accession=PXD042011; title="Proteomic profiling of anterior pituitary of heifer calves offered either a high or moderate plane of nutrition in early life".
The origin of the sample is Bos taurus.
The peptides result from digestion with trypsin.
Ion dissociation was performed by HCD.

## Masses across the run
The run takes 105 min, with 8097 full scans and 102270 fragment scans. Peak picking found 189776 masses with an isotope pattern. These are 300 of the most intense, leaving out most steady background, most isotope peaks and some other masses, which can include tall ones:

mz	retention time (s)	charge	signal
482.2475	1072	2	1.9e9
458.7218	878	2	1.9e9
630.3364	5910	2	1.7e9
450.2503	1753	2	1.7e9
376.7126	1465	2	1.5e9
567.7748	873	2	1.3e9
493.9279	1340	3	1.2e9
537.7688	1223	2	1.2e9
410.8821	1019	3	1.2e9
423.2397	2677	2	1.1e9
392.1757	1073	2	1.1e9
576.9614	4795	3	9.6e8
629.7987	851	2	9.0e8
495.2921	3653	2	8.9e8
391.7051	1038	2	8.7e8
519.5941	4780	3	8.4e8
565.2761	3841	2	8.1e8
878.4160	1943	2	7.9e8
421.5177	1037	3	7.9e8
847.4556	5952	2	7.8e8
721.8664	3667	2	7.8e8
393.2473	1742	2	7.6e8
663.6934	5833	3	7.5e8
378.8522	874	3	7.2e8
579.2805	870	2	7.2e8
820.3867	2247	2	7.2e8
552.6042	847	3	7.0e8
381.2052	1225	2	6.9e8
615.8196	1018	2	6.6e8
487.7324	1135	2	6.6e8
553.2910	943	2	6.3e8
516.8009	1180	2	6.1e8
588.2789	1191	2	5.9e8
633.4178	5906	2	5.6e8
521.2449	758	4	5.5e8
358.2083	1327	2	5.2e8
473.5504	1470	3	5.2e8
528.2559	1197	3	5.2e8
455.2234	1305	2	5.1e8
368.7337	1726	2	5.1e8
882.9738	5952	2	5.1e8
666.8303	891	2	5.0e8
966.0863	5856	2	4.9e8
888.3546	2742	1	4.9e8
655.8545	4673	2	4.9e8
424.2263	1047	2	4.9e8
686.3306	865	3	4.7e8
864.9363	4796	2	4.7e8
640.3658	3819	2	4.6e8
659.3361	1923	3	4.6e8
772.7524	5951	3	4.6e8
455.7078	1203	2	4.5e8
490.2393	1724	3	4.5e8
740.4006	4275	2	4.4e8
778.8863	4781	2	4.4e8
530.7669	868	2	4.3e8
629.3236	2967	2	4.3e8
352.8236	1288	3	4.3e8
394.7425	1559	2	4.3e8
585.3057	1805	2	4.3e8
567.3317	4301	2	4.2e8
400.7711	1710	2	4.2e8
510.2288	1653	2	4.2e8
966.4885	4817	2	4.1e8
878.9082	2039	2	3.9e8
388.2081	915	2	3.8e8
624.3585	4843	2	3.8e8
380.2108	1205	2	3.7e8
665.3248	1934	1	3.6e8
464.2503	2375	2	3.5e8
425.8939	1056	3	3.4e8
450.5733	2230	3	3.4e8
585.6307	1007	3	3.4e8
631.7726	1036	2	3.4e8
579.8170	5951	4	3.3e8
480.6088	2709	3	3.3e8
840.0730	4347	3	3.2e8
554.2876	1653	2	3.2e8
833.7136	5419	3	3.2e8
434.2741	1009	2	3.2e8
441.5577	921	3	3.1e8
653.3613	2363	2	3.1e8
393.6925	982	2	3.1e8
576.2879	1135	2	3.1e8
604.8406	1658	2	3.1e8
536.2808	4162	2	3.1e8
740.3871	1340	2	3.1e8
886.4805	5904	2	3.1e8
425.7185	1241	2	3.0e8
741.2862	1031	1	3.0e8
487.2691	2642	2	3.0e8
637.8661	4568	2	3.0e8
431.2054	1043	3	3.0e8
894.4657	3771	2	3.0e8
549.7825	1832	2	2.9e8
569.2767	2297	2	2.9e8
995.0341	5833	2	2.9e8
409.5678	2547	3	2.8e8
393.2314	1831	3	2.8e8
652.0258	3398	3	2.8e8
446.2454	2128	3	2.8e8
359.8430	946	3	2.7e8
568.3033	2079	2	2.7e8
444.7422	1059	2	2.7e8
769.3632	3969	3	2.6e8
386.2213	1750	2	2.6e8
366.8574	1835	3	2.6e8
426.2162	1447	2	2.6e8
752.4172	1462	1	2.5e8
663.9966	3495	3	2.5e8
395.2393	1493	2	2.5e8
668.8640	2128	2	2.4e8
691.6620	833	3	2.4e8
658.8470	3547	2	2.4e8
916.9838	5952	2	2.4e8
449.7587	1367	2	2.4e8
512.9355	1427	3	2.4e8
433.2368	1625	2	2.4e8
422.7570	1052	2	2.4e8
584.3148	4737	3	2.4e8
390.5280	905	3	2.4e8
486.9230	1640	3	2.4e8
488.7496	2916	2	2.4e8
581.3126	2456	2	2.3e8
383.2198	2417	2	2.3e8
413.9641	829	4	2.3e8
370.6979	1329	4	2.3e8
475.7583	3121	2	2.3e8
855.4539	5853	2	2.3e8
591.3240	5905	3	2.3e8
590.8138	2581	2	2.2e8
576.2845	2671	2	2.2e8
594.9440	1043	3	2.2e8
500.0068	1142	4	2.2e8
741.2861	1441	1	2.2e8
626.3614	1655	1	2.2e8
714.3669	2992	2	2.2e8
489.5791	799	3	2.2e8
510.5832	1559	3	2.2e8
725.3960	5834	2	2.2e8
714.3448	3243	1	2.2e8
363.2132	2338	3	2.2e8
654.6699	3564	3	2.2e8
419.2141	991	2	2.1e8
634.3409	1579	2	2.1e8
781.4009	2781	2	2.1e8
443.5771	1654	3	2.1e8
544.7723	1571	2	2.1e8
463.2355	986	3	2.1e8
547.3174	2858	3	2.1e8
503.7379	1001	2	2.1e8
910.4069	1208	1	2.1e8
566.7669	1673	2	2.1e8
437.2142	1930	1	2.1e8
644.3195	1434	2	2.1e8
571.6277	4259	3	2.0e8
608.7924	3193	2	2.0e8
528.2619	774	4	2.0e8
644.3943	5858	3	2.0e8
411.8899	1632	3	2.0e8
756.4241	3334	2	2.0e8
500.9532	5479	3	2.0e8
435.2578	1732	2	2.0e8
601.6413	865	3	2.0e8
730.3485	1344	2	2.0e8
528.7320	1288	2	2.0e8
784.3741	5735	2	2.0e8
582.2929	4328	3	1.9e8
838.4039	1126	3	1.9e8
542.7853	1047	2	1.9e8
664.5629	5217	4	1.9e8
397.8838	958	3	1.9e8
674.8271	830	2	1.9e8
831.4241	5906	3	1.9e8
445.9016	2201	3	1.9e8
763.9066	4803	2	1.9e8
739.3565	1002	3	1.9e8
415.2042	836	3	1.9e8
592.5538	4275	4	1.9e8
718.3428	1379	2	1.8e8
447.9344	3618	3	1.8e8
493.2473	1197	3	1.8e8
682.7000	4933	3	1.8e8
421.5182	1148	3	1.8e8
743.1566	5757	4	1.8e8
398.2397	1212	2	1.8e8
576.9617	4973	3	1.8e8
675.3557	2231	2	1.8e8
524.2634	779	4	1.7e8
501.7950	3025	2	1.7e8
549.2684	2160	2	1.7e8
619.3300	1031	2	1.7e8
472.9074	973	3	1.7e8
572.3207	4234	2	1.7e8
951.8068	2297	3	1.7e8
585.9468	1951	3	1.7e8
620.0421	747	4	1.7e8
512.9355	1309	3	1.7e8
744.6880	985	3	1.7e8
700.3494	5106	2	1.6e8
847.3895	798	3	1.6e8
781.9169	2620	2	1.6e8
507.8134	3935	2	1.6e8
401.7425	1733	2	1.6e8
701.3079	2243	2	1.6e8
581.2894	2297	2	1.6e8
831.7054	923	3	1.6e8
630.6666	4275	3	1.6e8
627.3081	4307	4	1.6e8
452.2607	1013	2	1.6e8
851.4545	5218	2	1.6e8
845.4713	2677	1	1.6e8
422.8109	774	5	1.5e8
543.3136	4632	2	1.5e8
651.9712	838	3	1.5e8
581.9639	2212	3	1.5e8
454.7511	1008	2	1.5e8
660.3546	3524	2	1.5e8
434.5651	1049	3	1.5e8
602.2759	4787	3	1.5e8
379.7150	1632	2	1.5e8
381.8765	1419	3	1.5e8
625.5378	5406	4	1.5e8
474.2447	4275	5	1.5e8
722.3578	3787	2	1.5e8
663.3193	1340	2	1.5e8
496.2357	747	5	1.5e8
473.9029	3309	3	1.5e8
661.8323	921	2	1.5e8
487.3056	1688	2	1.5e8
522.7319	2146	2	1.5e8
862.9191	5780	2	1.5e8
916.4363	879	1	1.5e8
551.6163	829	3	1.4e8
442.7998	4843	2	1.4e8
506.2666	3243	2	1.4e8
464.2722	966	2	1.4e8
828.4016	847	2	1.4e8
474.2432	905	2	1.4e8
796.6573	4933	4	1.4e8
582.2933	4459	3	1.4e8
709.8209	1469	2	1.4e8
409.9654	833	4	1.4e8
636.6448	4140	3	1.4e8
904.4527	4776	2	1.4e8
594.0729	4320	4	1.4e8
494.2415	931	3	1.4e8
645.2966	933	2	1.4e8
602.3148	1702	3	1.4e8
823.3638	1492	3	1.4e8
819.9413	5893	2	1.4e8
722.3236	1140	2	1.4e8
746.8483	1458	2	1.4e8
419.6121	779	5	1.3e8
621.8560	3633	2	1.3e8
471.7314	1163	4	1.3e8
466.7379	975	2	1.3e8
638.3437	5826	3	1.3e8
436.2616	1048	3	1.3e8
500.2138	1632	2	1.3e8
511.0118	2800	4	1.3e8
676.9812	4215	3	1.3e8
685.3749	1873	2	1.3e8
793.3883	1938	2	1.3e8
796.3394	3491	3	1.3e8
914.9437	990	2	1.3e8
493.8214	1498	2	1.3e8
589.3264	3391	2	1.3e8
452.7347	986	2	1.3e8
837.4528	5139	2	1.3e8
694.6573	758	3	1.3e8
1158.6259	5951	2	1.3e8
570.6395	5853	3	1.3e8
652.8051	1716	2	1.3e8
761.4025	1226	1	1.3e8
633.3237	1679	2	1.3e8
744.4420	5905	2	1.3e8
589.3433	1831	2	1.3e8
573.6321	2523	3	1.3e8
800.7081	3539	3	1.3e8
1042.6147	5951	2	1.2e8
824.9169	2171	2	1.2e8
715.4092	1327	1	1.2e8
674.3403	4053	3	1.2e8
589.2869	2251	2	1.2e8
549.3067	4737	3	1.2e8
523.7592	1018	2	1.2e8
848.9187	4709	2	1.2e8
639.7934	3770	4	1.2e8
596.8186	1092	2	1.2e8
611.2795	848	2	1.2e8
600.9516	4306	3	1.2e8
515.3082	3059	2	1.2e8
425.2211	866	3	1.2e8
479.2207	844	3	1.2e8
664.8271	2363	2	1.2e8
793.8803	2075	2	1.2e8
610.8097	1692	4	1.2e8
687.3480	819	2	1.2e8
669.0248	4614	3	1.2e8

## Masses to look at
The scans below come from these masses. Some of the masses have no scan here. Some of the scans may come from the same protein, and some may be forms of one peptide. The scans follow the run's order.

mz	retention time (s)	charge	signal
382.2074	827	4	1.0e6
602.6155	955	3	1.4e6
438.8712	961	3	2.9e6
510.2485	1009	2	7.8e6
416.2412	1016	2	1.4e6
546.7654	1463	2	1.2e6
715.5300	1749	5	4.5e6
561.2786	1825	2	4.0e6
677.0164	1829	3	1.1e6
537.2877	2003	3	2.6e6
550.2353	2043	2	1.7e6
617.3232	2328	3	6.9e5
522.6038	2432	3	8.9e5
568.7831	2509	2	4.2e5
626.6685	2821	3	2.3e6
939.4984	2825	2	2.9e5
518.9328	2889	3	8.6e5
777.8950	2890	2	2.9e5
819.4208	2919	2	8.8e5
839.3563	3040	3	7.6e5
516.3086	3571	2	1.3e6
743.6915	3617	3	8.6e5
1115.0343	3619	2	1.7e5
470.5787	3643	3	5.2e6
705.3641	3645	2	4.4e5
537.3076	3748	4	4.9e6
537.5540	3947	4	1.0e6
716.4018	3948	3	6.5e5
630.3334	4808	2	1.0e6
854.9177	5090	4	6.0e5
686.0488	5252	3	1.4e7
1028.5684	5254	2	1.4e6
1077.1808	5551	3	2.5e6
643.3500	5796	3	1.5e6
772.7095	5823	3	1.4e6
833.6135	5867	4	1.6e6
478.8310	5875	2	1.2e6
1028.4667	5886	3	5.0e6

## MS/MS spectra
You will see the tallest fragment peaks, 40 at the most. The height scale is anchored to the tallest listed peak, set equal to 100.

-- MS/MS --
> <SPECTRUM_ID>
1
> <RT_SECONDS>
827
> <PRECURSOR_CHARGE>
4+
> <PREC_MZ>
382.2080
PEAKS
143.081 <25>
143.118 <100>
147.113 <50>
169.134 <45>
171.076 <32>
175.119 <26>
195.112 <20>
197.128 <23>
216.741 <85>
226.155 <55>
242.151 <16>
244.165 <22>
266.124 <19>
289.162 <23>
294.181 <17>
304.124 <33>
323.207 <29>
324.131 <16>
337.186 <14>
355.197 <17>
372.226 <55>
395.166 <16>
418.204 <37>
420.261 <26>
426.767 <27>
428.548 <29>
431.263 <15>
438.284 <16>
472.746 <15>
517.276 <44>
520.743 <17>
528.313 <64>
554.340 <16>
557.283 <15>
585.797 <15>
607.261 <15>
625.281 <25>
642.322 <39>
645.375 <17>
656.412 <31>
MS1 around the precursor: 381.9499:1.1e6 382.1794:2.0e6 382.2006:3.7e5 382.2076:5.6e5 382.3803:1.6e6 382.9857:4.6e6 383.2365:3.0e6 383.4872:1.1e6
Assignments: 175.119 = y1, 289.162 = y2, 337.186 = b10^3, 418.204 = y3, 472.746 = y8^2, 517.276 = y4, 645.375 = y5
Candidates, best first:
1) GSIRPAPSDKVENR | 90%
Source protein: Scavenger receptor cysteine-rich type 1 protein M130 (CD163, P85521)

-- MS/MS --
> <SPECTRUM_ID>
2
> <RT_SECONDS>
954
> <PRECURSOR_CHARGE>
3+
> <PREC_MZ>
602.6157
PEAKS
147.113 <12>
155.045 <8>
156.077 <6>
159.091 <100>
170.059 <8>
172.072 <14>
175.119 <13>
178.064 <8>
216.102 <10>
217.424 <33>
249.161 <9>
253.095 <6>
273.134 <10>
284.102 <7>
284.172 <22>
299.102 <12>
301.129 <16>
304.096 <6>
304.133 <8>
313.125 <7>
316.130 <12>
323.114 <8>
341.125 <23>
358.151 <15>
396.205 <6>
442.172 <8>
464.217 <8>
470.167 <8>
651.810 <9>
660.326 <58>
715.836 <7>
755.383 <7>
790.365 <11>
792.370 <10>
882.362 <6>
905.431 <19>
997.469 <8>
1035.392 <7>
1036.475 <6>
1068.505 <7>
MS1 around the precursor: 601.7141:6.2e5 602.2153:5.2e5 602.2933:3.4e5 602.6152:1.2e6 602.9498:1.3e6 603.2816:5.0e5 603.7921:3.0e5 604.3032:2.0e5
Assignments: 147.113 = y1, 155.045 = b2-NH3, 159.091 = W immonium, 172.072 = b2, 273.134 = int(NW-CO), 284.172 = y2, 301.129 = int(NW), 316.130 = int(WE), 341.125 = b3-NH3, 358.151 = b3, 470.167 = b4-NH3, 651.810 = y11-NH3^2, 660.326 = y11^2, 715.836 = y12-H2O^2, 755.383 = y6
Candidates, best first:
1) GNWEPPQNQNQTQHK | 99%
Source protein: Ubiquitin associated protein 2 like (UBAP2L, A0AAA9TFY7)

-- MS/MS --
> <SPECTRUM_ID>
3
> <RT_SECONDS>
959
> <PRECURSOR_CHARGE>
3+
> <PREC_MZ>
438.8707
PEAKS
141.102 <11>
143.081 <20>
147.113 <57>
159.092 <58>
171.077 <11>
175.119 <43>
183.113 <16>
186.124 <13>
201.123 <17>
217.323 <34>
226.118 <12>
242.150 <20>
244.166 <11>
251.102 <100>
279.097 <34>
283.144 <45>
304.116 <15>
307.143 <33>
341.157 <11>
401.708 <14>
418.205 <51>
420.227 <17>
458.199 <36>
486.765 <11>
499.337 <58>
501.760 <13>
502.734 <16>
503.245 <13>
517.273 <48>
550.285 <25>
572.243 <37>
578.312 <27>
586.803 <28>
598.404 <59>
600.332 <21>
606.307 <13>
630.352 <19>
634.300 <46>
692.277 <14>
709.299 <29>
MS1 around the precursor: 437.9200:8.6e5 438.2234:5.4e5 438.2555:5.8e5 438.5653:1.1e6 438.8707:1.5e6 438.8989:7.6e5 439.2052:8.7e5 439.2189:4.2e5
Assignments: 147.113 = y1, 159.092 = W immonium, 307.143 = y2, 420.227 = y3, 458.199 = b4, 572.243 = b5, 606.307 = y4, 692.277 = b6-NH3, 709.299 = b6
Candidates, best first:
1) RGEDNHWIC[Carbamidomethyl]K | 90%

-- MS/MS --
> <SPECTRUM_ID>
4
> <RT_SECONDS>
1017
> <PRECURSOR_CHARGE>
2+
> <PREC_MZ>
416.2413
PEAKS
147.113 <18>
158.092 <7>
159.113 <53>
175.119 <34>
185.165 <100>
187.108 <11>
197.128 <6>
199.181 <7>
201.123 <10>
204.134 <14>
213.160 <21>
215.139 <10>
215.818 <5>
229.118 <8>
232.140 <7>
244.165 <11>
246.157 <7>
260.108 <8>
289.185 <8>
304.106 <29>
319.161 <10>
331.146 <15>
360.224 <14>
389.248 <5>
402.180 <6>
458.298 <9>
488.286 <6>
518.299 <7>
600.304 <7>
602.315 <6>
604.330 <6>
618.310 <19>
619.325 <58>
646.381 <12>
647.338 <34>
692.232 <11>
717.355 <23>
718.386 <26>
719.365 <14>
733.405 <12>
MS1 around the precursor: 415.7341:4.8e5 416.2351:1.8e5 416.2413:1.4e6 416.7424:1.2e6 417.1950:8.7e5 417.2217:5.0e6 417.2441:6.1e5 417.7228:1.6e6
Assignments: 147.113 = y1, 185.165 = a2, 201.123 = y2-NH3, 213.160 = b2, 289.185 = y3, 331.146 = int(MQA), 360.224 = y4, 402.180 = int(MQAA), 488.286 = y5, 619.325 = y6, 718.386 = y7
Candidates, best first:
1) IVMQAAAK | 99%
Source protein: Aldehyde dehydrogenase (ALDH3A2, A0A3Q1LV44)

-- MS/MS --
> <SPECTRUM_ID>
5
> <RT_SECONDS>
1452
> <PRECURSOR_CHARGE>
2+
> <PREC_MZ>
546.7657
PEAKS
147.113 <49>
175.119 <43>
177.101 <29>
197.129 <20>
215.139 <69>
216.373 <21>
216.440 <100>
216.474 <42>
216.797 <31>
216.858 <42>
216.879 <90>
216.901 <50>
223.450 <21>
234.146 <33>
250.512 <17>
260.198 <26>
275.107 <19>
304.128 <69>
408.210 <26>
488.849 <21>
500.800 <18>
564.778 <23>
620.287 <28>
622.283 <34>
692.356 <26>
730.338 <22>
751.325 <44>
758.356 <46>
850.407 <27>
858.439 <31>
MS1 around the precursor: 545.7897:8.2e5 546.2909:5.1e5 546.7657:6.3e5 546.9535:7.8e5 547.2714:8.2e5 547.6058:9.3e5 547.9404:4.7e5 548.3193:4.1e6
Assignments: 147.113 = y1, 215.139 = a2, 260.198 = y2, 622.283 = y5, 751.325 = y6, 850.407 = y7
Candidates, best first:
1) EIVESC[Carbamidomethyl]DLK | 85%
2) another sequence or form | 15%
Source protein: Protein transport protein Sec31A (SEC31A, A0AAA9SZZ0)

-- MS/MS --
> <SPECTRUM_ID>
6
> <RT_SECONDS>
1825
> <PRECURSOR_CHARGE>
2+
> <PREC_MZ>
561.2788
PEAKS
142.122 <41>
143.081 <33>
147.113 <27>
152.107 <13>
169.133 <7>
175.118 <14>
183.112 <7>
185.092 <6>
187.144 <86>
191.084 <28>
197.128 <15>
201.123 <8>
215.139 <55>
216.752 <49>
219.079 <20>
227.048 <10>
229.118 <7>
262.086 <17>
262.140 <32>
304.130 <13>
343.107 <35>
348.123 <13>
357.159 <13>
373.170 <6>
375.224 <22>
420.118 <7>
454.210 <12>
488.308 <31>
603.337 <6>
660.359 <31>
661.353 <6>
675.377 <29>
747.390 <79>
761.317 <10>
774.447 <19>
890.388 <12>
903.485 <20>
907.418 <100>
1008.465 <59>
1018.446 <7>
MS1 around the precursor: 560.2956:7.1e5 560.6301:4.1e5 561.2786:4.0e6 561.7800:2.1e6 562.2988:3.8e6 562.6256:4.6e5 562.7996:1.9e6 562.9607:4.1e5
Assignments: 147.113 = y1, 187.144 = a2, 197.128 = b2-H2O, 201.123 = int(DL-CO), 215.139 = b2, 229.118 = int(DL), 262.086 = int(TC[Carbamidomethyl]), 262.140 = y2, 357.159 = b3-H2O, 373.170 = int(SGDL), 375.224 = y3, 420.118 = int(C[Carbamidomethyl]SGD), 454.210 = y8^2, 488.308 = y4, 603.337 = y5, 660.359 = y6, 747.390 = y7, 890.388 = y8-NH3, 907.418 = y8, 1008.465 = y9
Candidates, best first:
1) ITC[Carbamidomethyl]SGDLLDK | 99%
Source protein: Ig-like domain-containing protein (A6QM09)

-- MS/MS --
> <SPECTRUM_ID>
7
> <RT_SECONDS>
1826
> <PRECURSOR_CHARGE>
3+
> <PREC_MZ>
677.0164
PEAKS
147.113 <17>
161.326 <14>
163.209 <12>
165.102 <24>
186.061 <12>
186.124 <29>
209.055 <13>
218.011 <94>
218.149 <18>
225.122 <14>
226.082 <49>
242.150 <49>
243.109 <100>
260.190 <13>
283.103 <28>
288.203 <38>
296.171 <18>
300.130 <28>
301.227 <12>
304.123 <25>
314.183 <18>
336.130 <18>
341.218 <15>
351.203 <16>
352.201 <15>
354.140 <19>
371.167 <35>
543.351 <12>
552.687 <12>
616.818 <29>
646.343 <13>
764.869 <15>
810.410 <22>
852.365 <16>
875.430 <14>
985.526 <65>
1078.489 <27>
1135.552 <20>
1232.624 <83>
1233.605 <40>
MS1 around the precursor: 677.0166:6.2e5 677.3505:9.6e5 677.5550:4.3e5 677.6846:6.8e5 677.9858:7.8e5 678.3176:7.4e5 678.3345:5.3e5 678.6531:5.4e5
Assignments: 147.113 = y1, 186.124 = int(GK), 218.149 = y2, 226.082 = b2-NH3, 242.150 = int(IQ), 243.109 = b2, 283.103 = b3-NH3, 300.130 = b3, 314.183 = int(QGK), 354.140 = b4-NH3, 371.167 = b4, 616.818 = y12^2, 646.343 = y6, 875.430 = y9, 1135.552 = y11, 1232.624 = y12
Candidates, best first:
1) NQGAIQGKPPYAASAEEVAK | 90%
Source protein: Constitutive coactivator of PPAR-gamma-like protein 1 (FAM120A, A6H7H1)

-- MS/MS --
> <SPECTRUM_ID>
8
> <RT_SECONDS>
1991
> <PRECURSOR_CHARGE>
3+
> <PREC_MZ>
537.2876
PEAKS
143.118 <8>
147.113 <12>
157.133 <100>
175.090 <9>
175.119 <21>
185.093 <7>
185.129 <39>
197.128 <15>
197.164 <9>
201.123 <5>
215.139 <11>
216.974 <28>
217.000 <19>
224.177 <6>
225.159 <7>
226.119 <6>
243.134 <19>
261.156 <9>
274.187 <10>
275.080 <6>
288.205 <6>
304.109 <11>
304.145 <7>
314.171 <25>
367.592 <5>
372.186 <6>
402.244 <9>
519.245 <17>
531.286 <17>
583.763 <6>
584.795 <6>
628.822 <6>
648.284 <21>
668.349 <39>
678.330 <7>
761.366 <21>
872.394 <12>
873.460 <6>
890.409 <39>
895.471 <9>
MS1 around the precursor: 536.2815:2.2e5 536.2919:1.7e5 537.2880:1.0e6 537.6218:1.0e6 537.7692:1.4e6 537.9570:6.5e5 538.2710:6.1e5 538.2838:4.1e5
Assignments: 175.119 = y1, 224.177 = b2-H2O, 225.159 = b2-NH3, 288.205 = y2, 402.244 = y3, 519.245 = y8-H2O^2, 531.286 = y4, 584.795 = y9^2, 668.349 = y5, 895.471 = y7
Candidates, best first:
1) KLEALC[Carbamidomethyl]NIHENIR | 99%
Source protein: Coatomer subunit alpha (COPA, Q27954)
Further peaks fit a co-eluting peptide: AIEIEEENK (2+, m/z 537.77): 147.113 = y1, 185.129 = b2, 261.156 = y2, 314.171 = b3, 648.284 = y5, 761.366 = y6, 890.409 = y7

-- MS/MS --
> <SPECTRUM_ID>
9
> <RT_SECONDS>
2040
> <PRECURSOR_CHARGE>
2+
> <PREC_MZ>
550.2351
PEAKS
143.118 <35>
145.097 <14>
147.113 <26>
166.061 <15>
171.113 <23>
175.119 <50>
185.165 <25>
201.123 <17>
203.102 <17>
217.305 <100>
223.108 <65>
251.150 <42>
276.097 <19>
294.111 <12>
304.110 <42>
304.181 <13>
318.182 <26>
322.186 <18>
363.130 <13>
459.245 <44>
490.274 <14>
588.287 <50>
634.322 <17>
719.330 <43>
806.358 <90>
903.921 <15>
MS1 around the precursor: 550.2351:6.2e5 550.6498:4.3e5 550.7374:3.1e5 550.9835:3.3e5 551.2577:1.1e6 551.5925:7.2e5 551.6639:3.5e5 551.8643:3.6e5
Assignments: no assignments
Candidates, best first: unidentified

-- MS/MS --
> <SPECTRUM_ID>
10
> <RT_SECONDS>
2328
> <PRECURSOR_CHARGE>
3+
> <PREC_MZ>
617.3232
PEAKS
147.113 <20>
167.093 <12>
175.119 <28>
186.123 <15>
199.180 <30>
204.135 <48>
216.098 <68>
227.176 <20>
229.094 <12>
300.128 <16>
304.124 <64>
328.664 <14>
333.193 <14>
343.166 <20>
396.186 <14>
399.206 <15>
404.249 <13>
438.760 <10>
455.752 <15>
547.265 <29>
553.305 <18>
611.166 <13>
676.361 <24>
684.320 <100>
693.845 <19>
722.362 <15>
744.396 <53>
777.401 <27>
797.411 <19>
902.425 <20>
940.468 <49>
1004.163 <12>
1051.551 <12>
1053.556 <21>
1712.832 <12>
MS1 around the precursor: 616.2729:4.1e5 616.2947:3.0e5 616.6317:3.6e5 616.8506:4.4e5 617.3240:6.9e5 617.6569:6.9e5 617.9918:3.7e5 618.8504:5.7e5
Assignments: 147.113 = y1, 186.123 = y2-H2O, 199.180 = int(IL-CO), 204.135 = y2, 216.098 = int(NT), 227.176 = int(IL), 399.206 = b6^2, 404.249 = y4, 455.752 = b7^2, 547.265 = b4, 676.361 = y7, 684.320 = b5, 777.401 = y8, 797.411 = b6, 940.468 = y9, 1053.556 = y10
Candidates, best first:
1) QRFDHILYTGNTTVGK | 99%
Source protein: Aldehyde dehydrogenase (ALDH3A2, A0A3Q1LV44)

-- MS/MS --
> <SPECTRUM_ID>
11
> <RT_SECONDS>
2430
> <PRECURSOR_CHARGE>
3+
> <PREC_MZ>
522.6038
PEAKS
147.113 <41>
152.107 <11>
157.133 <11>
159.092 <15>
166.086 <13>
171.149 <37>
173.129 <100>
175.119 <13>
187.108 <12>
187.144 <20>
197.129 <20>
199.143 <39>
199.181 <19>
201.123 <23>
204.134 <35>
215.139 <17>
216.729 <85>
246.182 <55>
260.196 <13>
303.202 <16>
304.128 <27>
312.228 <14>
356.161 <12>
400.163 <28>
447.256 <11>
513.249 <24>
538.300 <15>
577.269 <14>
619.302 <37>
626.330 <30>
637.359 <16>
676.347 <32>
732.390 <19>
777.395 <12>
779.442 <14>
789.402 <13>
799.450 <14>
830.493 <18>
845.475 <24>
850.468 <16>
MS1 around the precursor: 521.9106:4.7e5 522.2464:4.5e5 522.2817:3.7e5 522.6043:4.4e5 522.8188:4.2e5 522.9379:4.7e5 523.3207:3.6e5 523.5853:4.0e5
Compared with scan 10, the neutral mass is about 284.16 Da lighter. Recurring here: that scan's y1 and y2. Shifted by that mass: scan 10's b5 to 400.163 (b3 here), b6 to 513.249 (b4 here).
Assignments: 147.113 = y1, 152.107 = y3^2, 187.108 = y2-NH3, 204.134 = y2, 303.202 = y3, 400.163 = b3, 513.249 = b4, 626.330 = b5, 789.402 = b6
Candidates, best first:
1) FDHILYTGNTTVGK | 99%
Source protein: Aldehyde dehydrogenase (ALDH3A2, A0A3Q1LV44)

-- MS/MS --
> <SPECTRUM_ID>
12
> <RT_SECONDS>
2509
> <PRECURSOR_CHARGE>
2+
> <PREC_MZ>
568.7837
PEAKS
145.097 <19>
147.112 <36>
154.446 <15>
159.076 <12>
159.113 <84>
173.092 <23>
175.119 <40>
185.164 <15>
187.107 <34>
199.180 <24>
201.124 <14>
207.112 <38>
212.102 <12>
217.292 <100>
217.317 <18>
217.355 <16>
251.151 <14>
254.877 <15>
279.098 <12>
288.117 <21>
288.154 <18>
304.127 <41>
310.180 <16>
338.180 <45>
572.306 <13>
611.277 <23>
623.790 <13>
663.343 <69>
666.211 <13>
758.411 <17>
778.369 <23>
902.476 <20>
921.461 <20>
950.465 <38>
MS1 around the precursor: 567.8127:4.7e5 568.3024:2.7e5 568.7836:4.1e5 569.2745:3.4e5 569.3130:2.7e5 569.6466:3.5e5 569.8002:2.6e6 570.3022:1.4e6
Assignments: 159.113 = a2, 175.119 = y1, 187.107 = b2, 288.117 = int(TAD), 288.154 = b3, 338.180 = y2, 663.343 = y5, 778.369 = y6
Candidates, best first:
1) SVTADPLDYR | 99%
Source protein: Nuclear pore complex protein Nup98-Nup96 (NUP98, E1BCV4)

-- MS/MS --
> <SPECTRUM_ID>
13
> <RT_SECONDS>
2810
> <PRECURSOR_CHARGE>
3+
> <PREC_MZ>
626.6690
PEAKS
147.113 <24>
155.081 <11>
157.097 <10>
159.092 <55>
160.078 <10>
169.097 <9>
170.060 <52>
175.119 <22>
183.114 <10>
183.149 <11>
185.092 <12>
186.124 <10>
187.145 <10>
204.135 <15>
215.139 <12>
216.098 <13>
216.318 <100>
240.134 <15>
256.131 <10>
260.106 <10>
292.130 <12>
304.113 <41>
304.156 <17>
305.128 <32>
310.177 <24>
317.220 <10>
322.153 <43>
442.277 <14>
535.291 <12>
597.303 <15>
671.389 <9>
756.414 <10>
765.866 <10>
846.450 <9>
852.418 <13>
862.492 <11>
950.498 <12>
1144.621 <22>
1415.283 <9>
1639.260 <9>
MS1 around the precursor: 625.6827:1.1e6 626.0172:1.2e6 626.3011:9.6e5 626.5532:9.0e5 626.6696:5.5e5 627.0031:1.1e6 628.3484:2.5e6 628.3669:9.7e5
Assignments: 147.113 = y1, 159.092 = W immonium, 310.177 = y2, 322.153 = a2, 756.414 = y14-NH3^2, 846.450 = y15^2, 862.492 = y8, 1144.621 = y11
Candidates, best first:
1) WYQQKPGQGPVSVIYK | 90%
Source protein: Ig-like domain-containing protein (A6QM09)

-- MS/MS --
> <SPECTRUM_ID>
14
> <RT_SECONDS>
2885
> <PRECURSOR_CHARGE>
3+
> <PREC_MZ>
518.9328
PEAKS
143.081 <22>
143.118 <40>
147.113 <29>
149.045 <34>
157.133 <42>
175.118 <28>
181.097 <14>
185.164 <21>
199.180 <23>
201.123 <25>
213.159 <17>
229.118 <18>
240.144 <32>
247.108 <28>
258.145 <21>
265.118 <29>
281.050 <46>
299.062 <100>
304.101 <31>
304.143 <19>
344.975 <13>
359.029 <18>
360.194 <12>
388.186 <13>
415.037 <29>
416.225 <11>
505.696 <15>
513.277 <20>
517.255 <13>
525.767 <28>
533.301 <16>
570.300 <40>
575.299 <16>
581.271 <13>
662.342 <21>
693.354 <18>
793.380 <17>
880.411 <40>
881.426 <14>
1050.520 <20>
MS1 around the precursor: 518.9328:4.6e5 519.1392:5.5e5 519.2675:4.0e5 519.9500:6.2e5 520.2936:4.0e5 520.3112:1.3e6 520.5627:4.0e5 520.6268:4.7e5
Assignments: 147.113 = y1, 258.145 = y4-H2O^2, 265.118 = a2, 388.186 = b3-H2O, 517.255 = y9-NH3^2, 525.767 = y9^2, 533.301 = y4, 575.299 = y10^2, 662.342 = y5, 793.380 = y6, 880.411 = y7, 1050.520 = y9
Candidates, best first:
1) EYIVGLSMETERK | 99%
Source protein: Coatomer subunit alpha (COPA, Q27954)

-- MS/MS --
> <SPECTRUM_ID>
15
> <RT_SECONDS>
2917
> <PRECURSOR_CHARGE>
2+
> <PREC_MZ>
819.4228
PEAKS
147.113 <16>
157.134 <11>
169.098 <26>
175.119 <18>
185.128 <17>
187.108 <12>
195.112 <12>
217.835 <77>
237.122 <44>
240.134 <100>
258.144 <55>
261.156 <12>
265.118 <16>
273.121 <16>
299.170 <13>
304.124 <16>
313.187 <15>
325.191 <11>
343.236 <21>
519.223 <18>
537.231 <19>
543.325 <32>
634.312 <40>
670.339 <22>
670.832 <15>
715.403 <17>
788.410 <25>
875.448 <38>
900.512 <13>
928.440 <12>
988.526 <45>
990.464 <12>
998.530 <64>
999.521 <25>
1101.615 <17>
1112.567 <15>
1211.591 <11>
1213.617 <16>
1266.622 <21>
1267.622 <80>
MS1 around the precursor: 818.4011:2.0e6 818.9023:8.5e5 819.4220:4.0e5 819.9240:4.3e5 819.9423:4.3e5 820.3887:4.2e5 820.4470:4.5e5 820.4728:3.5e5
Assignments: 147.113 = y1, 237.122 = a2, 265.118 = b2, 273.121 = int(SNA), 299.170 = int(NAI), 519.223 = b5-H2O, 537.231 = b5, 788.410 = y7, 875.448 = y8, 988.526 = y9, 1101.615 = y10
Candidates, best first:
1) TYSNAIISPNLETSK | 90%
Source protein: KIAA0319 (KIAA0319, A0A3Q1MSJ1)
Further peaks fit a co-eluting peptide: ALIGATNPADATPGTIR (2+, m/z 819.94): 175.119 = y1, 185.128 = b2, 543.325 = y5, 998.530 = y10, 1112.567 = y11, 1213.617 = y12

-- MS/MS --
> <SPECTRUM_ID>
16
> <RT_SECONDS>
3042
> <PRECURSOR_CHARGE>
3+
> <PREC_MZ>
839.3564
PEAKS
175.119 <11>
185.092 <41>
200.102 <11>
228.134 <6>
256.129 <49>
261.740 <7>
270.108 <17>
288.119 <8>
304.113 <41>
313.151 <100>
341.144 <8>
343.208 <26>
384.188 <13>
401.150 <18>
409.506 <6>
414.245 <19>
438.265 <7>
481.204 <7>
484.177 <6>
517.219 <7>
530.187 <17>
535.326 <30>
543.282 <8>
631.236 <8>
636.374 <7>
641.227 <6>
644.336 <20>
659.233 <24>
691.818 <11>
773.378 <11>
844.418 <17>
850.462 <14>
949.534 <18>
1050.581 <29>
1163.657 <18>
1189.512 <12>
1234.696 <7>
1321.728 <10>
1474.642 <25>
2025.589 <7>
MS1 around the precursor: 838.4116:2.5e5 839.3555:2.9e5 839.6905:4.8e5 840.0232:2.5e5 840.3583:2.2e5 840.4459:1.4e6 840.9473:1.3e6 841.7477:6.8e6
Assignments: 175.119 = y1, 185.092 = b2, 200.102 = int(AAG), 228.134 = a3, 256.129 = b3, 270.108 = int(PDG), 313.151 = b4, 341.144 = int(GAPD), 343.208 = y3, 384.188 = b5, 401.150 = int(PDGM), 414.245 = y4, 543.282 = y5, 631.236 = int(PGMDTE), 644.336 = y6, 659.233 = int(PDGMEE), 773.378 = y7, 844.418 = y8, 1474.642 = y14
Candidates, best first:
1) [Acetyl]-AAAGAPDGMEEPGMDTEAETEAPAR | 99%
Source protein: Ubiquitin domain-containing protein UBFD1 (UBFD1, A0AAA9TAT3)

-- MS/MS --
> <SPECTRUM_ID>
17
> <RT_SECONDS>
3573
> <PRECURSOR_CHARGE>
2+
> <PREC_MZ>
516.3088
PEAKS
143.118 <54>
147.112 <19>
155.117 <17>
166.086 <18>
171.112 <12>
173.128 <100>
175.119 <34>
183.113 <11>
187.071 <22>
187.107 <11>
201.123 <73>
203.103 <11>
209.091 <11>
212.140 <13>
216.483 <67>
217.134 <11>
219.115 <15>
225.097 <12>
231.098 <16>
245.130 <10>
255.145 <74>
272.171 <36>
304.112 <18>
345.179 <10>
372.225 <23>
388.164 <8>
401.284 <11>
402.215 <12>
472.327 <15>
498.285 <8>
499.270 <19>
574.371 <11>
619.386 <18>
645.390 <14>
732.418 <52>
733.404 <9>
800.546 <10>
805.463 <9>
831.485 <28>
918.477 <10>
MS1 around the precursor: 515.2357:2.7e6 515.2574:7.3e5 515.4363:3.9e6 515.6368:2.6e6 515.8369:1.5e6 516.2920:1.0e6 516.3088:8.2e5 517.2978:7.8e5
Assignments: 147.112 = y1, 173.128 = a2, 183.113 = b2-H2O, 201.123 = b2, 345.179 = y3-NH3, 645.390 = y6, 732.418 = y7, 831.485 = y8
Candidates, best first:
1) SLVSGLLQSK | 90%
Source protein: Nuclear pore complex protein Nup98-Nup96 (NUP98, E1BCV4)

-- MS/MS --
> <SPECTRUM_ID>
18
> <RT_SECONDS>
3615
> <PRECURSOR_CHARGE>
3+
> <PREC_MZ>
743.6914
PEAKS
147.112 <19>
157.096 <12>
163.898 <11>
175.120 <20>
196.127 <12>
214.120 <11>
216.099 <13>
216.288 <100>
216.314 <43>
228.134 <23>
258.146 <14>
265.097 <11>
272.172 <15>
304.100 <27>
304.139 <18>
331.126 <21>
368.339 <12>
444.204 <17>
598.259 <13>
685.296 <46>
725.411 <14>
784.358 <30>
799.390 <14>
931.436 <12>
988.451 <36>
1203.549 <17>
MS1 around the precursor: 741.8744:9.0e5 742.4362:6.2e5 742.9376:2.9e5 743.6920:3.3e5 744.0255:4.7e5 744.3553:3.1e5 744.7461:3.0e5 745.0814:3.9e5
Assignments: 147.112 = y1, 216.099 = int(QS), 228.134 = int(QV), 258.146 = y2-NH3, 331.126 = b3, 444.204 = b4, 598.259 = y4, 685.296 = y5, 784.358 = y6, 799.390 = b7, 931.436 = y7, 988.451 = y8, 1203.549 = y10
Candidates, best first:
1) SDQLQQVVQSQGFVSYC[Carbamidomethyl]QK | 99%
Source protein: Protein transport protein Sec31A (SEC31A, A0AAA9SZZ0)

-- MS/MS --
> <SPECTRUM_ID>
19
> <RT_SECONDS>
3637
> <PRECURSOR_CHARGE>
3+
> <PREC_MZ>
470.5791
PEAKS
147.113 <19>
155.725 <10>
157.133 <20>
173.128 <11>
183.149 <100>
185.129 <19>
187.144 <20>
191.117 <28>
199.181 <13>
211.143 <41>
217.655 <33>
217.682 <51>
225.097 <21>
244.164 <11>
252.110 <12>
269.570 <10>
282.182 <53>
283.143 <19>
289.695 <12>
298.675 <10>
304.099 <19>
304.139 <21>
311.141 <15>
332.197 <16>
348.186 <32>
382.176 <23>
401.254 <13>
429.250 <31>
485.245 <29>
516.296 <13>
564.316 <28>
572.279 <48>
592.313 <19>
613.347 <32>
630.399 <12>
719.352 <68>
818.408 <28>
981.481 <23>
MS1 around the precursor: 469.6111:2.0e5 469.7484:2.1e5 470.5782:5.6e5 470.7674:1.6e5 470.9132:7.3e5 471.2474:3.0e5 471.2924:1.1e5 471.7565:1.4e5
Assignments: 147.113 = y1, 157.133 = int(LA-CO), 183.149 = a2, 185.129 = int(LA), 211.143 = b2, 225.097 = int(SH), 252.110 = int(HN), 282.182 = b3, 283.143 = int(FY-CO), 311.141 = int(FY), 332.197 = int(LAF), 348.186 = y3, 382.176 = int(AFY), 401.254 = a4, 429.250 = b4, 485.245 = y4, 564.316 = a5, 572.279 = y5, 592.313 = b5, 719.352 = y6, 818.408 = y7, 981.481 = y8
Candidates, best first:
1) PLAFYVFSHNSK | 99%
Source protein: Aldehyde dehydrogenase (ALDH3A2, A0A3Q1LV44)

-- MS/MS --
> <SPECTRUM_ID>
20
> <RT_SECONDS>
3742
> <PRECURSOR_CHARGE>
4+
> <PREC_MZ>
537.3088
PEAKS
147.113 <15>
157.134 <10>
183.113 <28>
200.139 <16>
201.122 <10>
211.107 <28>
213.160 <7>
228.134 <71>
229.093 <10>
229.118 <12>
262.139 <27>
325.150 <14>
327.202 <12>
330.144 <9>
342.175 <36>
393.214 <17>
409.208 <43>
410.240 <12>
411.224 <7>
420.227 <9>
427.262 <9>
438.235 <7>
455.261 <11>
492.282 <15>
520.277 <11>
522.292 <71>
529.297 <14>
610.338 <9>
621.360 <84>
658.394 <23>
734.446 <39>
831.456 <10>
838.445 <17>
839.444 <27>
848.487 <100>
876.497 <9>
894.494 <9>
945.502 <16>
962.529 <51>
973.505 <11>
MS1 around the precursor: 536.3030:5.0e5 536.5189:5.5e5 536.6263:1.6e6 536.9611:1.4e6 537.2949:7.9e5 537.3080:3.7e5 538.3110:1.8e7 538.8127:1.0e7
Assignments: 610.338 = y5, 894.494 = y8
Candidates, best first:
1) LREQTLSPTIINGLHNIAR | 60%
2) another sequence or form | 40%
Source protein: Protein transport protein Sec31A (SEC31A, A0AAA9SZZ0), if the peptide is right

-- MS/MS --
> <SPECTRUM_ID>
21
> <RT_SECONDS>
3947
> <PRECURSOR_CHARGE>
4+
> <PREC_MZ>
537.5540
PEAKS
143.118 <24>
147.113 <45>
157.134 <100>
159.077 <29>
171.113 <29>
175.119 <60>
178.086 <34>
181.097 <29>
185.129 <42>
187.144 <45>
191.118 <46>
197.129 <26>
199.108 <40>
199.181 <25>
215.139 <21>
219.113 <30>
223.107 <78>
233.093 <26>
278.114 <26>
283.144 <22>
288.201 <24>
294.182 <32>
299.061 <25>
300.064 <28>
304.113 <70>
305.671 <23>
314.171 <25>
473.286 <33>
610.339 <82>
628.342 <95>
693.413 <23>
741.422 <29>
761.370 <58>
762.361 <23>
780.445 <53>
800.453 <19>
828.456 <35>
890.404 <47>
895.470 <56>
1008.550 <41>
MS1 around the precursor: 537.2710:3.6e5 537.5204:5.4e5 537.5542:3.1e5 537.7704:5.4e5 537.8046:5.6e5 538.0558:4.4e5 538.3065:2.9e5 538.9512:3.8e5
Assignments: 175.119 = y1, 191.118 = b3-H2O^2, 305.671 = y5^2, 473.286 = y4, 610.339 = y5, 628.342 = b5, 741.422 = b6, 780.445 = y7, 828.456 = b7, 895.470 = y8, 1008.550 = y9
Candidates, best first:
1) LREQTLSPTIIN[Deamidated]GLHNIAR | 99%
Source protein: Protein transport protein Sec31A (SEC31A, A0AAA9SZZ0)

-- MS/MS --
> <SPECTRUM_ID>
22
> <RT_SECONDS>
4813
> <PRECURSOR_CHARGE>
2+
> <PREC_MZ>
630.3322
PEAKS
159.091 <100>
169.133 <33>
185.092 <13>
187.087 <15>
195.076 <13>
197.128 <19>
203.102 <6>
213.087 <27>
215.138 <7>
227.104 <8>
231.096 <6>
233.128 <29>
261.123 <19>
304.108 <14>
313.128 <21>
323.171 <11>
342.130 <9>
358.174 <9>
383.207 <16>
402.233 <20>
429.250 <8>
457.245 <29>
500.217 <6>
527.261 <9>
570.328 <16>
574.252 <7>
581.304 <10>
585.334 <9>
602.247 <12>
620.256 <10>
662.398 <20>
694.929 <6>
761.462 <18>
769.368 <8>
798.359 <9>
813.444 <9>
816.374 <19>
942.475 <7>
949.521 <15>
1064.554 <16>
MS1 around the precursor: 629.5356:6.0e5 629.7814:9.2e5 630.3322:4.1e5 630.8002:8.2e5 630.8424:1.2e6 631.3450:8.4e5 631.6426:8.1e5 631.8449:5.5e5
Assignments: 187.087 = b2-H2O, 585.334 = y5, 813.444 = y7, 942.475 = y8
Candidates, best first:
1) GFLEDLAPLER | 60%
2) another sequence or form | 40%
Source protein: Nuclear pore complex protein Nup98-Nup96 (NUP98, E1BCV4), if the peptide is right
Further peaks fit a co-eluting peptide: VPDGMVGFIIGR (2+, m/z 630.84): 197.128 = b2, 500.217 = b5, 662.398 = y6, 761.462 = y7, 1064.554 = y10

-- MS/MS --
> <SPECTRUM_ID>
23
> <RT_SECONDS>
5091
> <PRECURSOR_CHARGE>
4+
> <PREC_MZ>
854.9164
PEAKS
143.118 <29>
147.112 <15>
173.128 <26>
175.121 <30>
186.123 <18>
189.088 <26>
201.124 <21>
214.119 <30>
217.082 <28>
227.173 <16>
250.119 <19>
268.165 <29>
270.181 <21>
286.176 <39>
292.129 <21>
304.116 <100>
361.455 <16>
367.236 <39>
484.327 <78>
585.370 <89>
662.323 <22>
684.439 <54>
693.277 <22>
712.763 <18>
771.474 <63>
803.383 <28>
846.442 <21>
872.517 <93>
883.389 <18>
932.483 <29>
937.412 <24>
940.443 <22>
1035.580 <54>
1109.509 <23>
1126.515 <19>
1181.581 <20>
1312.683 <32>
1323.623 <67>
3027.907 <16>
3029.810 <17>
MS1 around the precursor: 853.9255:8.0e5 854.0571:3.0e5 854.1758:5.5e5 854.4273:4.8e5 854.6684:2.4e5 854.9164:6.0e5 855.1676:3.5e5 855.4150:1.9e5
Assignments: 173.128 = int(VT-CO), 175.121 = y1, 186.123 = b2, 189.088 = int(TS), 201.124 = int(VT), 214.119 = int(VN), 217.082 = int(N[Deamidated]T), 484.327 = y4, 585.370 = y5, 684.439 = y6, 771.474 = y7, 872.517 = y8, 937.412 = b17^2, 1035.580 = y9, 1109.509 = b20^2, 1312.683 = y11
Candidates, best first:
1) GKNQAFIEMHTEEAAN[Deamidated]TMVNYYTSVTPVLR with an M+1 precursor | 35%
2) GKN[Deamidated]QAFIEMHTEEAANTMVNYYTSVTPVLR with an M+1 precursor | 35%
3) GKNQ[Deamidated]AFIEMHTEEAANTMVNYYTSVTPVLR with an M+1 precursor | 10%
4) GKNQAFIEMHTEEAANTMVNYYTSVTPVLR with an M+2 precursor | 5%
Deamidation and a 13C precursor both add about 1 Da.
Source protein: Polypyrimidine tract-binding protein 1 (PTBP1, Q8WN55)

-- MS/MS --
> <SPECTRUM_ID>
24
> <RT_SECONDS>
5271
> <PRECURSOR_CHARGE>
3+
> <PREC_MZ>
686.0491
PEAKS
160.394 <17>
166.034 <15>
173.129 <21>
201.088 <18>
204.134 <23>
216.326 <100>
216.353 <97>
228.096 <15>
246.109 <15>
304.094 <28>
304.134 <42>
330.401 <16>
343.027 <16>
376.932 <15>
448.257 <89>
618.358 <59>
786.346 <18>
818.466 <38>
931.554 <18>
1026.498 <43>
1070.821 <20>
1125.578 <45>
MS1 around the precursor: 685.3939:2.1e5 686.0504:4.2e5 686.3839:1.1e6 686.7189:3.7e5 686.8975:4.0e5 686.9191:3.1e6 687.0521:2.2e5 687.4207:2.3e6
Assignments: 204.134 = y2, 448.257 = y4, 618.358 = y6, 818.466 = y8, 931.554 = y9, 1026.498 = b10, 1125.578 = b11
Candidates, best first:
1) KLPGDVTEGEVISLGLPFGK | 90%
Source protein: Polypyrimidine tract-binding protein 1 (PTBP1, Q8WN55)

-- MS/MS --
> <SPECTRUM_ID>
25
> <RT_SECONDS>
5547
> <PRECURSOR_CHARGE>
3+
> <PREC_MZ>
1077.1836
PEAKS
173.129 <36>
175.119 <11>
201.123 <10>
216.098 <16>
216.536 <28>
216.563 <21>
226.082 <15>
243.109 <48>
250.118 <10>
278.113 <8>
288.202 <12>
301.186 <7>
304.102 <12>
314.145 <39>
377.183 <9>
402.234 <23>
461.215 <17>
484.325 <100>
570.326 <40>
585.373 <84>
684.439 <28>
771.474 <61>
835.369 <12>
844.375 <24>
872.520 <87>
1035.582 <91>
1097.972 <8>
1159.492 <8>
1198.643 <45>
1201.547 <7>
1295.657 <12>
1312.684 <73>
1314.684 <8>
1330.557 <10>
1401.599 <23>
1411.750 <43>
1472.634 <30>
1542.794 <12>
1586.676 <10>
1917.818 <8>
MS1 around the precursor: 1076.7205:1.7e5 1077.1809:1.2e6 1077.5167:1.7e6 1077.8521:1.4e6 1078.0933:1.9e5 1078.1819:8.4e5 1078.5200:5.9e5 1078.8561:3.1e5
Assignments: 173.129 = int(VT-CO), 175.119 = y1, 201.123 = int(VT), 216.098 = int(NT), 226.082 = b2-NH3, 243.109 = b2, 250.118 = int(NY-CO), 278.113 = int(NY), 288.202 = y2, 314.145 = b3, 377.183 = int(VNY), 461.215 = b4, 484.325 = y4, 585.373 = y5, 684.439 = y6, 771.474 = y7, 835.369 = b15-H2O^2, 844.375 = b15^2, 872.520 = y8, 1035.582 = y9, 1097.972 = b19^2, 1198.643 = y10, 1201.547 = b10, 1295.657 = y11-NH3, 1312.684 = y11, 1330.557 = b11, 1401.599 = b12, 1411.750 = y12, 1472.634 = b13, 1542.794 = y13, 1586.676 = b14, 1917.818 = b17
Candidates, best first:
1) NQAFIEMHTEEAANTMVNYYTSVTPVLR | 99%
Source protein: Polypyrimidine tract-binding protein 1 (PTBP1, Q8WN55)

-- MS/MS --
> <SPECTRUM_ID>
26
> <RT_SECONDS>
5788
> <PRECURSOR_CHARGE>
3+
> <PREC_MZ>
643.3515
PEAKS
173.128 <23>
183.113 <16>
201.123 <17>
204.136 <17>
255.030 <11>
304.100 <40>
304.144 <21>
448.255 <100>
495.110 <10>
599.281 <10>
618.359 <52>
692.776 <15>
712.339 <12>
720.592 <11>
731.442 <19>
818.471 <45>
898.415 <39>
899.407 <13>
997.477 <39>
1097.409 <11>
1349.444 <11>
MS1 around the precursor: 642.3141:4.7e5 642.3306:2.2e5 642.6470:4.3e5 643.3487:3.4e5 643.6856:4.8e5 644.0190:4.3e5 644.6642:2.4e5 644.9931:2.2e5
Compared with scan 24, this peptide measures about 128.09 Da lighter. The peaks in common include that scan's y2, y4, y6 and y8. Shifted by that mass: scan 24's b10 to 898.415 (b9 here), b11 to 997.477 (b10 here).
Assignments: 173.128 = int(VT-CO), 183.113 = int(VT-H2O), 201.123 = int(VT), 204.136 = y2, 448.255 = y4, 618.359 = y6, 712.339 = b7, 731.442 = y7, 818.471 = y8, 898.415 = b9, 997.477 = b10
Candidates, best first:
1) LPGDVTEGEVISLGLPFGK | 90%
Source protein: Polypyrimidine tract-binding protein 1 (PTBP1, Q8WN55)

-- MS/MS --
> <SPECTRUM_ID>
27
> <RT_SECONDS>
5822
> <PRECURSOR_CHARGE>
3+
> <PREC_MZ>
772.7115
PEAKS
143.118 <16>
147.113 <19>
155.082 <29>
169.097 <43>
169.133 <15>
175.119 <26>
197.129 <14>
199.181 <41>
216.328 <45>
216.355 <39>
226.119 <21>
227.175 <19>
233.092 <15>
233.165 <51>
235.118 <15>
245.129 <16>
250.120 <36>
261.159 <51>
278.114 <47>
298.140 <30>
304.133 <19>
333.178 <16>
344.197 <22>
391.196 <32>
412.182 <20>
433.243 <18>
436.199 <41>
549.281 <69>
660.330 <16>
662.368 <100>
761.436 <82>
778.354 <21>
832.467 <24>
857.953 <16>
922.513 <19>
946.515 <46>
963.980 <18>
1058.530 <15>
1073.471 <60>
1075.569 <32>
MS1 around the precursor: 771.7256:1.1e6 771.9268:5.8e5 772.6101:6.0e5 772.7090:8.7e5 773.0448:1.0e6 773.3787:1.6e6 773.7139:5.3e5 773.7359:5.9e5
Assignments: 169.097 = int(PA), 169.133 = int(PV-CO), 175.119 = y1, 197.129 = int(PV), 199.181 = int(LL-CO), 227.175 = int(LL), 245.129 = b2, 250.120 = int(YN-CO), 278.114 = int(YN), 298.140 = int(PAE), 344.197 = b3, 412.182 = int(NPAE), 436.199 = y3, 549.281 = y4, 662.368 = y5, 761.436 = y6, 778.354 = b7-H2O, 832.467 = y7, 946.515 = y8, 1058.530 = y9-NH3, 1073.471 = b9, 1075.569 = y9
Candidates, best first:
1) FPVFSMSYNPAENAVLLC[Carbamidomethyl]TR | 99%
Source protein: Coatomer subunit alpha (COPA, Q27954)

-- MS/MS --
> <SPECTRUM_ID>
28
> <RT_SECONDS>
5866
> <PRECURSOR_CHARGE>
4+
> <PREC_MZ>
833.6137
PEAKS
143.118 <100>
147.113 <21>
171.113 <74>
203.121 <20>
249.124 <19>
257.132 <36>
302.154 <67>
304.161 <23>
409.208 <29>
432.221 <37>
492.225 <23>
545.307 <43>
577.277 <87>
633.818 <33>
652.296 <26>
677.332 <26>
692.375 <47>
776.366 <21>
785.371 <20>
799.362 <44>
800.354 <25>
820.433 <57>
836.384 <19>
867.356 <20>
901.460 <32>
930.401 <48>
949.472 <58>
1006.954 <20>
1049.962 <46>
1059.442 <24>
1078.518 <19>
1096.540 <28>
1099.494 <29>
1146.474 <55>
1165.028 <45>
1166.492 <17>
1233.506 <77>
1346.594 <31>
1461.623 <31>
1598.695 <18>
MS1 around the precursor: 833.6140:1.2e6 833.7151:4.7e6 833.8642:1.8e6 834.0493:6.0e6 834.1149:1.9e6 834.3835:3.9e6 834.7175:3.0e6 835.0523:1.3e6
Assignments: 249.124 = b2, 302.154 = int(GIM), 304.161 = y2, 432.221 = y3, 545.307 = y4, 692.375 = y5, 820.433 = y6, 867.356 = b13^2, 949.472 = y7, 1006.954 = y17^2, 1078.518 = y8-H2O, 1096.540 = y8, 1165.028 = y20-NH3^2
Candidates, best first:
1) FTLDC[Glutathione]THPVEDGIMDAANFEQFLQER | 35%
2) another sequence or form | 65%
Source protein: Large ribosomal subunit protein eL22 (RPL22, A0AAA9SFF8), if the peptide is right

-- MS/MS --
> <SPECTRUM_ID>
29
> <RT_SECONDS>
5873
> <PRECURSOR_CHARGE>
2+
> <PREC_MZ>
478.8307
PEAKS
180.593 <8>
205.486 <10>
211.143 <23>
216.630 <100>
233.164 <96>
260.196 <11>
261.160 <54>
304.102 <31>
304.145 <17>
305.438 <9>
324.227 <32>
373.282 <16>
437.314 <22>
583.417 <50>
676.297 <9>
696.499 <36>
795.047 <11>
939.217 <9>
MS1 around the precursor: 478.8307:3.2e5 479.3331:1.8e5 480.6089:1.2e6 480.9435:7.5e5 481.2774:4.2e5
Assignments: 211.143 = int(LP), 233.164 = a2, 260.196 = y2, 261.160 = b2, 324.227 = int(LPL), 373.282 = y3, 437.314 = int(LPLI), 583.417 = y5, 696.499 = y6
Candidates, best first:
1) LFLPLILK | 99%
Source protein: Glucoside xylosyltransferase 1 (GXYLT1, A0A3Q1LRP0)

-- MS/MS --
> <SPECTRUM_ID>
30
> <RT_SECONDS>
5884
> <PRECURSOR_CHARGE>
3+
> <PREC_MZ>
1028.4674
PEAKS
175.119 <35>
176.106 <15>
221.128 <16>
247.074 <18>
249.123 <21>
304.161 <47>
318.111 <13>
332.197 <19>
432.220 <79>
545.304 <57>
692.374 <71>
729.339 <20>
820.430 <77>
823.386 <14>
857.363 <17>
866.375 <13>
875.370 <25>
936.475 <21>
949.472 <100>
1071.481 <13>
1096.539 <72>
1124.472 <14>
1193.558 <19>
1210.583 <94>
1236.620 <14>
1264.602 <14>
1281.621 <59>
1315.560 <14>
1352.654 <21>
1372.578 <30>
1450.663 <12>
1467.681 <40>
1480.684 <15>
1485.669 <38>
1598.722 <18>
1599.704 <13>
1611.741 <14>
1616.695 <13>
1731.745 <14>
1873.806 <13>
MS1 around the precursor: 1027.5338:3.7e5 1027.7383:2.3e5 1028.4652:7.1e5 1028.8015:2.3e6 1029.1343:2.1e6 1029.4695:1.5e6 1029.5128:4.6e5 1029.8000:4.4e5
Assignments: 175.119 = y1, 221.128 = a2, 247.074 = int(MD), 249.123 = b2, 304.161 = y2, 318.111 = int(MDA), 432.220 = y3, 545.304 = y4, 692.374 = y5, 820.430 = y6, 857.363 = b7-H2O, 866.375 = b15^2, 875.370 = b7, 949.472 = y7, 1096.539 = y8, 1193.558 = y9-NH3, 1210.583 = y9, 1264.602 = y10-NH3, 1281.621 = y10, 1315.560 = b11, 1352.654 = y11, 1372.578 = b12, 1450.663 = y12-NH3, 1467.681 = y12, 1485.669 = b13, 1598.722 = y13, 1616.695 = b14, 1731.745 = b15, 1873.806 = b17
Candidates, best first:
1) FTLDC[Carbamidomethyl]THPVEDGIMDAANFEQFLQER | 99%
Source protein: Large ribosomal subunit protein eL22 (RPL22, A0AAA9SFF8)

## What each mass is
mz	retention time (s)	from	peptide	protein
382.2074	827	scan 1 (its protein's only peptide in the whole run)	GSIRPAPSDKVENR	CD163 (rests on one peptide)
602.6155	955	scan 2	GNWEPPQNQNQTQHK	UBAP2L
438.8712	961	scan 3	RGEDNHWIC[Carbamidomethyl]K	-
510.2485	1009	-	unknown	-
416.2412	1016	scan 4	IVMQAAAK	ALDH3A2
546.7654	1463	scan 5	EIVESC[Carbamidomethyl]DLK	SEC31A
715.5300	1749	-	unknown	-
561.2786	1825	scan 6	ITC[Carbamidomethyl]SGDLLDK	Ig-like domain-containing protein (A6QM09)
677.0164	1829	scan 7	NQGAIQGKPPYAASAEEVAK	FAM120A
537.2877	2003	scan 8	KLEALC[Carbamidomethyl]NIHENIR	COPA
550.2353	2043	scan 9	unknown	-
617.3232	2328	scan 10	QRFDHILYTGNTTVGK	ALDH3A2
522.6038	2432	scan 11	FDHILYTGNTTVGK	ALDH3A2
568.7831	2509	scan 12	SVTADPLDYR	NUP98
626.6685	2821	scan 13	WYQQKPGQGPVSVIYK	Ig-like domain-containing protein (A6QM09)
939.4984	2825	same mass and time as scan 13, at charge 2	WYQQKPGQGPVSVIYK	Ig-like domain-containing protein (A6QM09)
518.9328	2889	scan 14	EYIVGLSMETERK	COPA
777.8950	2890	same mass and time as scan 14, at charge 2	EYIVGLSMETERK	COPA
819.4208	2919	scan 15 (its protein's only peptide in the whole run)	TYSNAIISPNLETSK	KIAA0319 (A0A3Q1MSJ1) (rests on one peptide)
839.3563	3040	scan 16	[Acetyl]-AAAGAPDGMEEPGMDTEAETEAPAR	UBFD1
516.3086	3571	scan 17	SLVSGLLQSK	NUP98
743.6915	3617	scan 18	SDQLQQVVQSQGFVSYC[Carbamidomethyl]QK	SEC31A
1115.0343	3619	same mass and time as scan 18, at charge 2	SDQLQQVVQSQGFVSYC[Carbamidomethyl]QK	SEC31A
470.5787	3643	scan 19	PLAFYVFSHNSK	ALDH3A2
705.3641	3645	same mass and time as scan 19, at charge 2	PLAFYVFSHNSK	ALDH3A2
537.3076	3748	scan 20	LREQTLSPTIINGLHNIAR (uncertain)	SEC31A, if the peptide is right
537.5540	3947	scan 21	LREQTLSPTIIN[Deamidated]GLHNIAR	SEC31A
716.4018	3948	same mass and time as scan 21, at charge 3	LREQTLSPTIIN[Deamidated]GLHNIAR	SEC31A
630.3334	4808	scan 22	GFLEDLAPLER (uncertain)	NUP98, if the peptide is right
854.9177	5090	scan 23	GKNQAFIEMHTEEAAN[Deamidated]TMVNYYTSVTPVLR with an M+1 precursor (uncertain)	PTBP1
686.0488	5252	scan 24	KLPGDVTEGEVISLGLPFGK	PTBP1
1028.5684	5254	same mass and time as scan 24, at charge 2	KLPGDVTEGEVISLGLPFGK	PTBP1
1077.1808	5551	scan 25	NQAFIEMHTEEAANTMVNYYTSVTPVLR	PTBP1
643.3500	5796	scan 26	LPGDVTEGEVISLGLPFGK	PTBP1
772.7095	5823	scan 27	FPVFSMSYNPAENAVLLC[Carbamidomethyl]TR	COPA
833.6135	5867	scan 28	FTLDC[Glutathione]THPVEDGIMDAANFEQFLQER (only a guess)	RPL22, if the peptide is right
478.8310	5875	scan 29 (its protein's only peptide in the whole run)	LFLPLILK	GXYLT1 (rests on one peptide)
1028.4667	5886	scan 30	FTLDC[Carbamidomethyl]THPVEDGIMDAANFEQFLQER	RPL22

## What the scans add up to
- Scans 4, 10, 11 and 19: 4 peptides of Aldehyde dehydrogenase (ALDH3A2, A0A3Q1LV44). These scans cover residues 176-199 and 358-369 of its 505 residues.
- Scans 5, 18 and 21: 3 peptides of Protein transport protein Sec31A (SEC31A, A0AAA9SZZ0). These scans cover residues 442-460, 639-647 and 1190-1208 of its 1253 residues. Scan 20 may belong here too.
- Scans 6 and 13: 2 peptides of Ig-like domain-containing protein (A6QM09). These scans cover residues 39-48 and 53-68 of its 232 residues.
- Scans 8, 14 and 27: 3 peptides of Coatomer subunit alpha (COPA, Q27954). These scans cover residues 363-382, 517-529 and 1059-1071 of its 1224 residues.
- Scans 12 and 17: 2 peptides of Nuclear pore complex protein Nup98-Nup96 (NUP98, E1BCV4). These scans cover residues 1025-1034 and 1496-1505 of its 1799 residues. Scan 22 may belong here too.
- Scans 23, 24, 25 and 26: 4 peptides of Polypyrimidine tract-binding protein 1 (PTBP1, Q8WN55). These scans cover residues 65-84 and 93-122 of its 557 residues.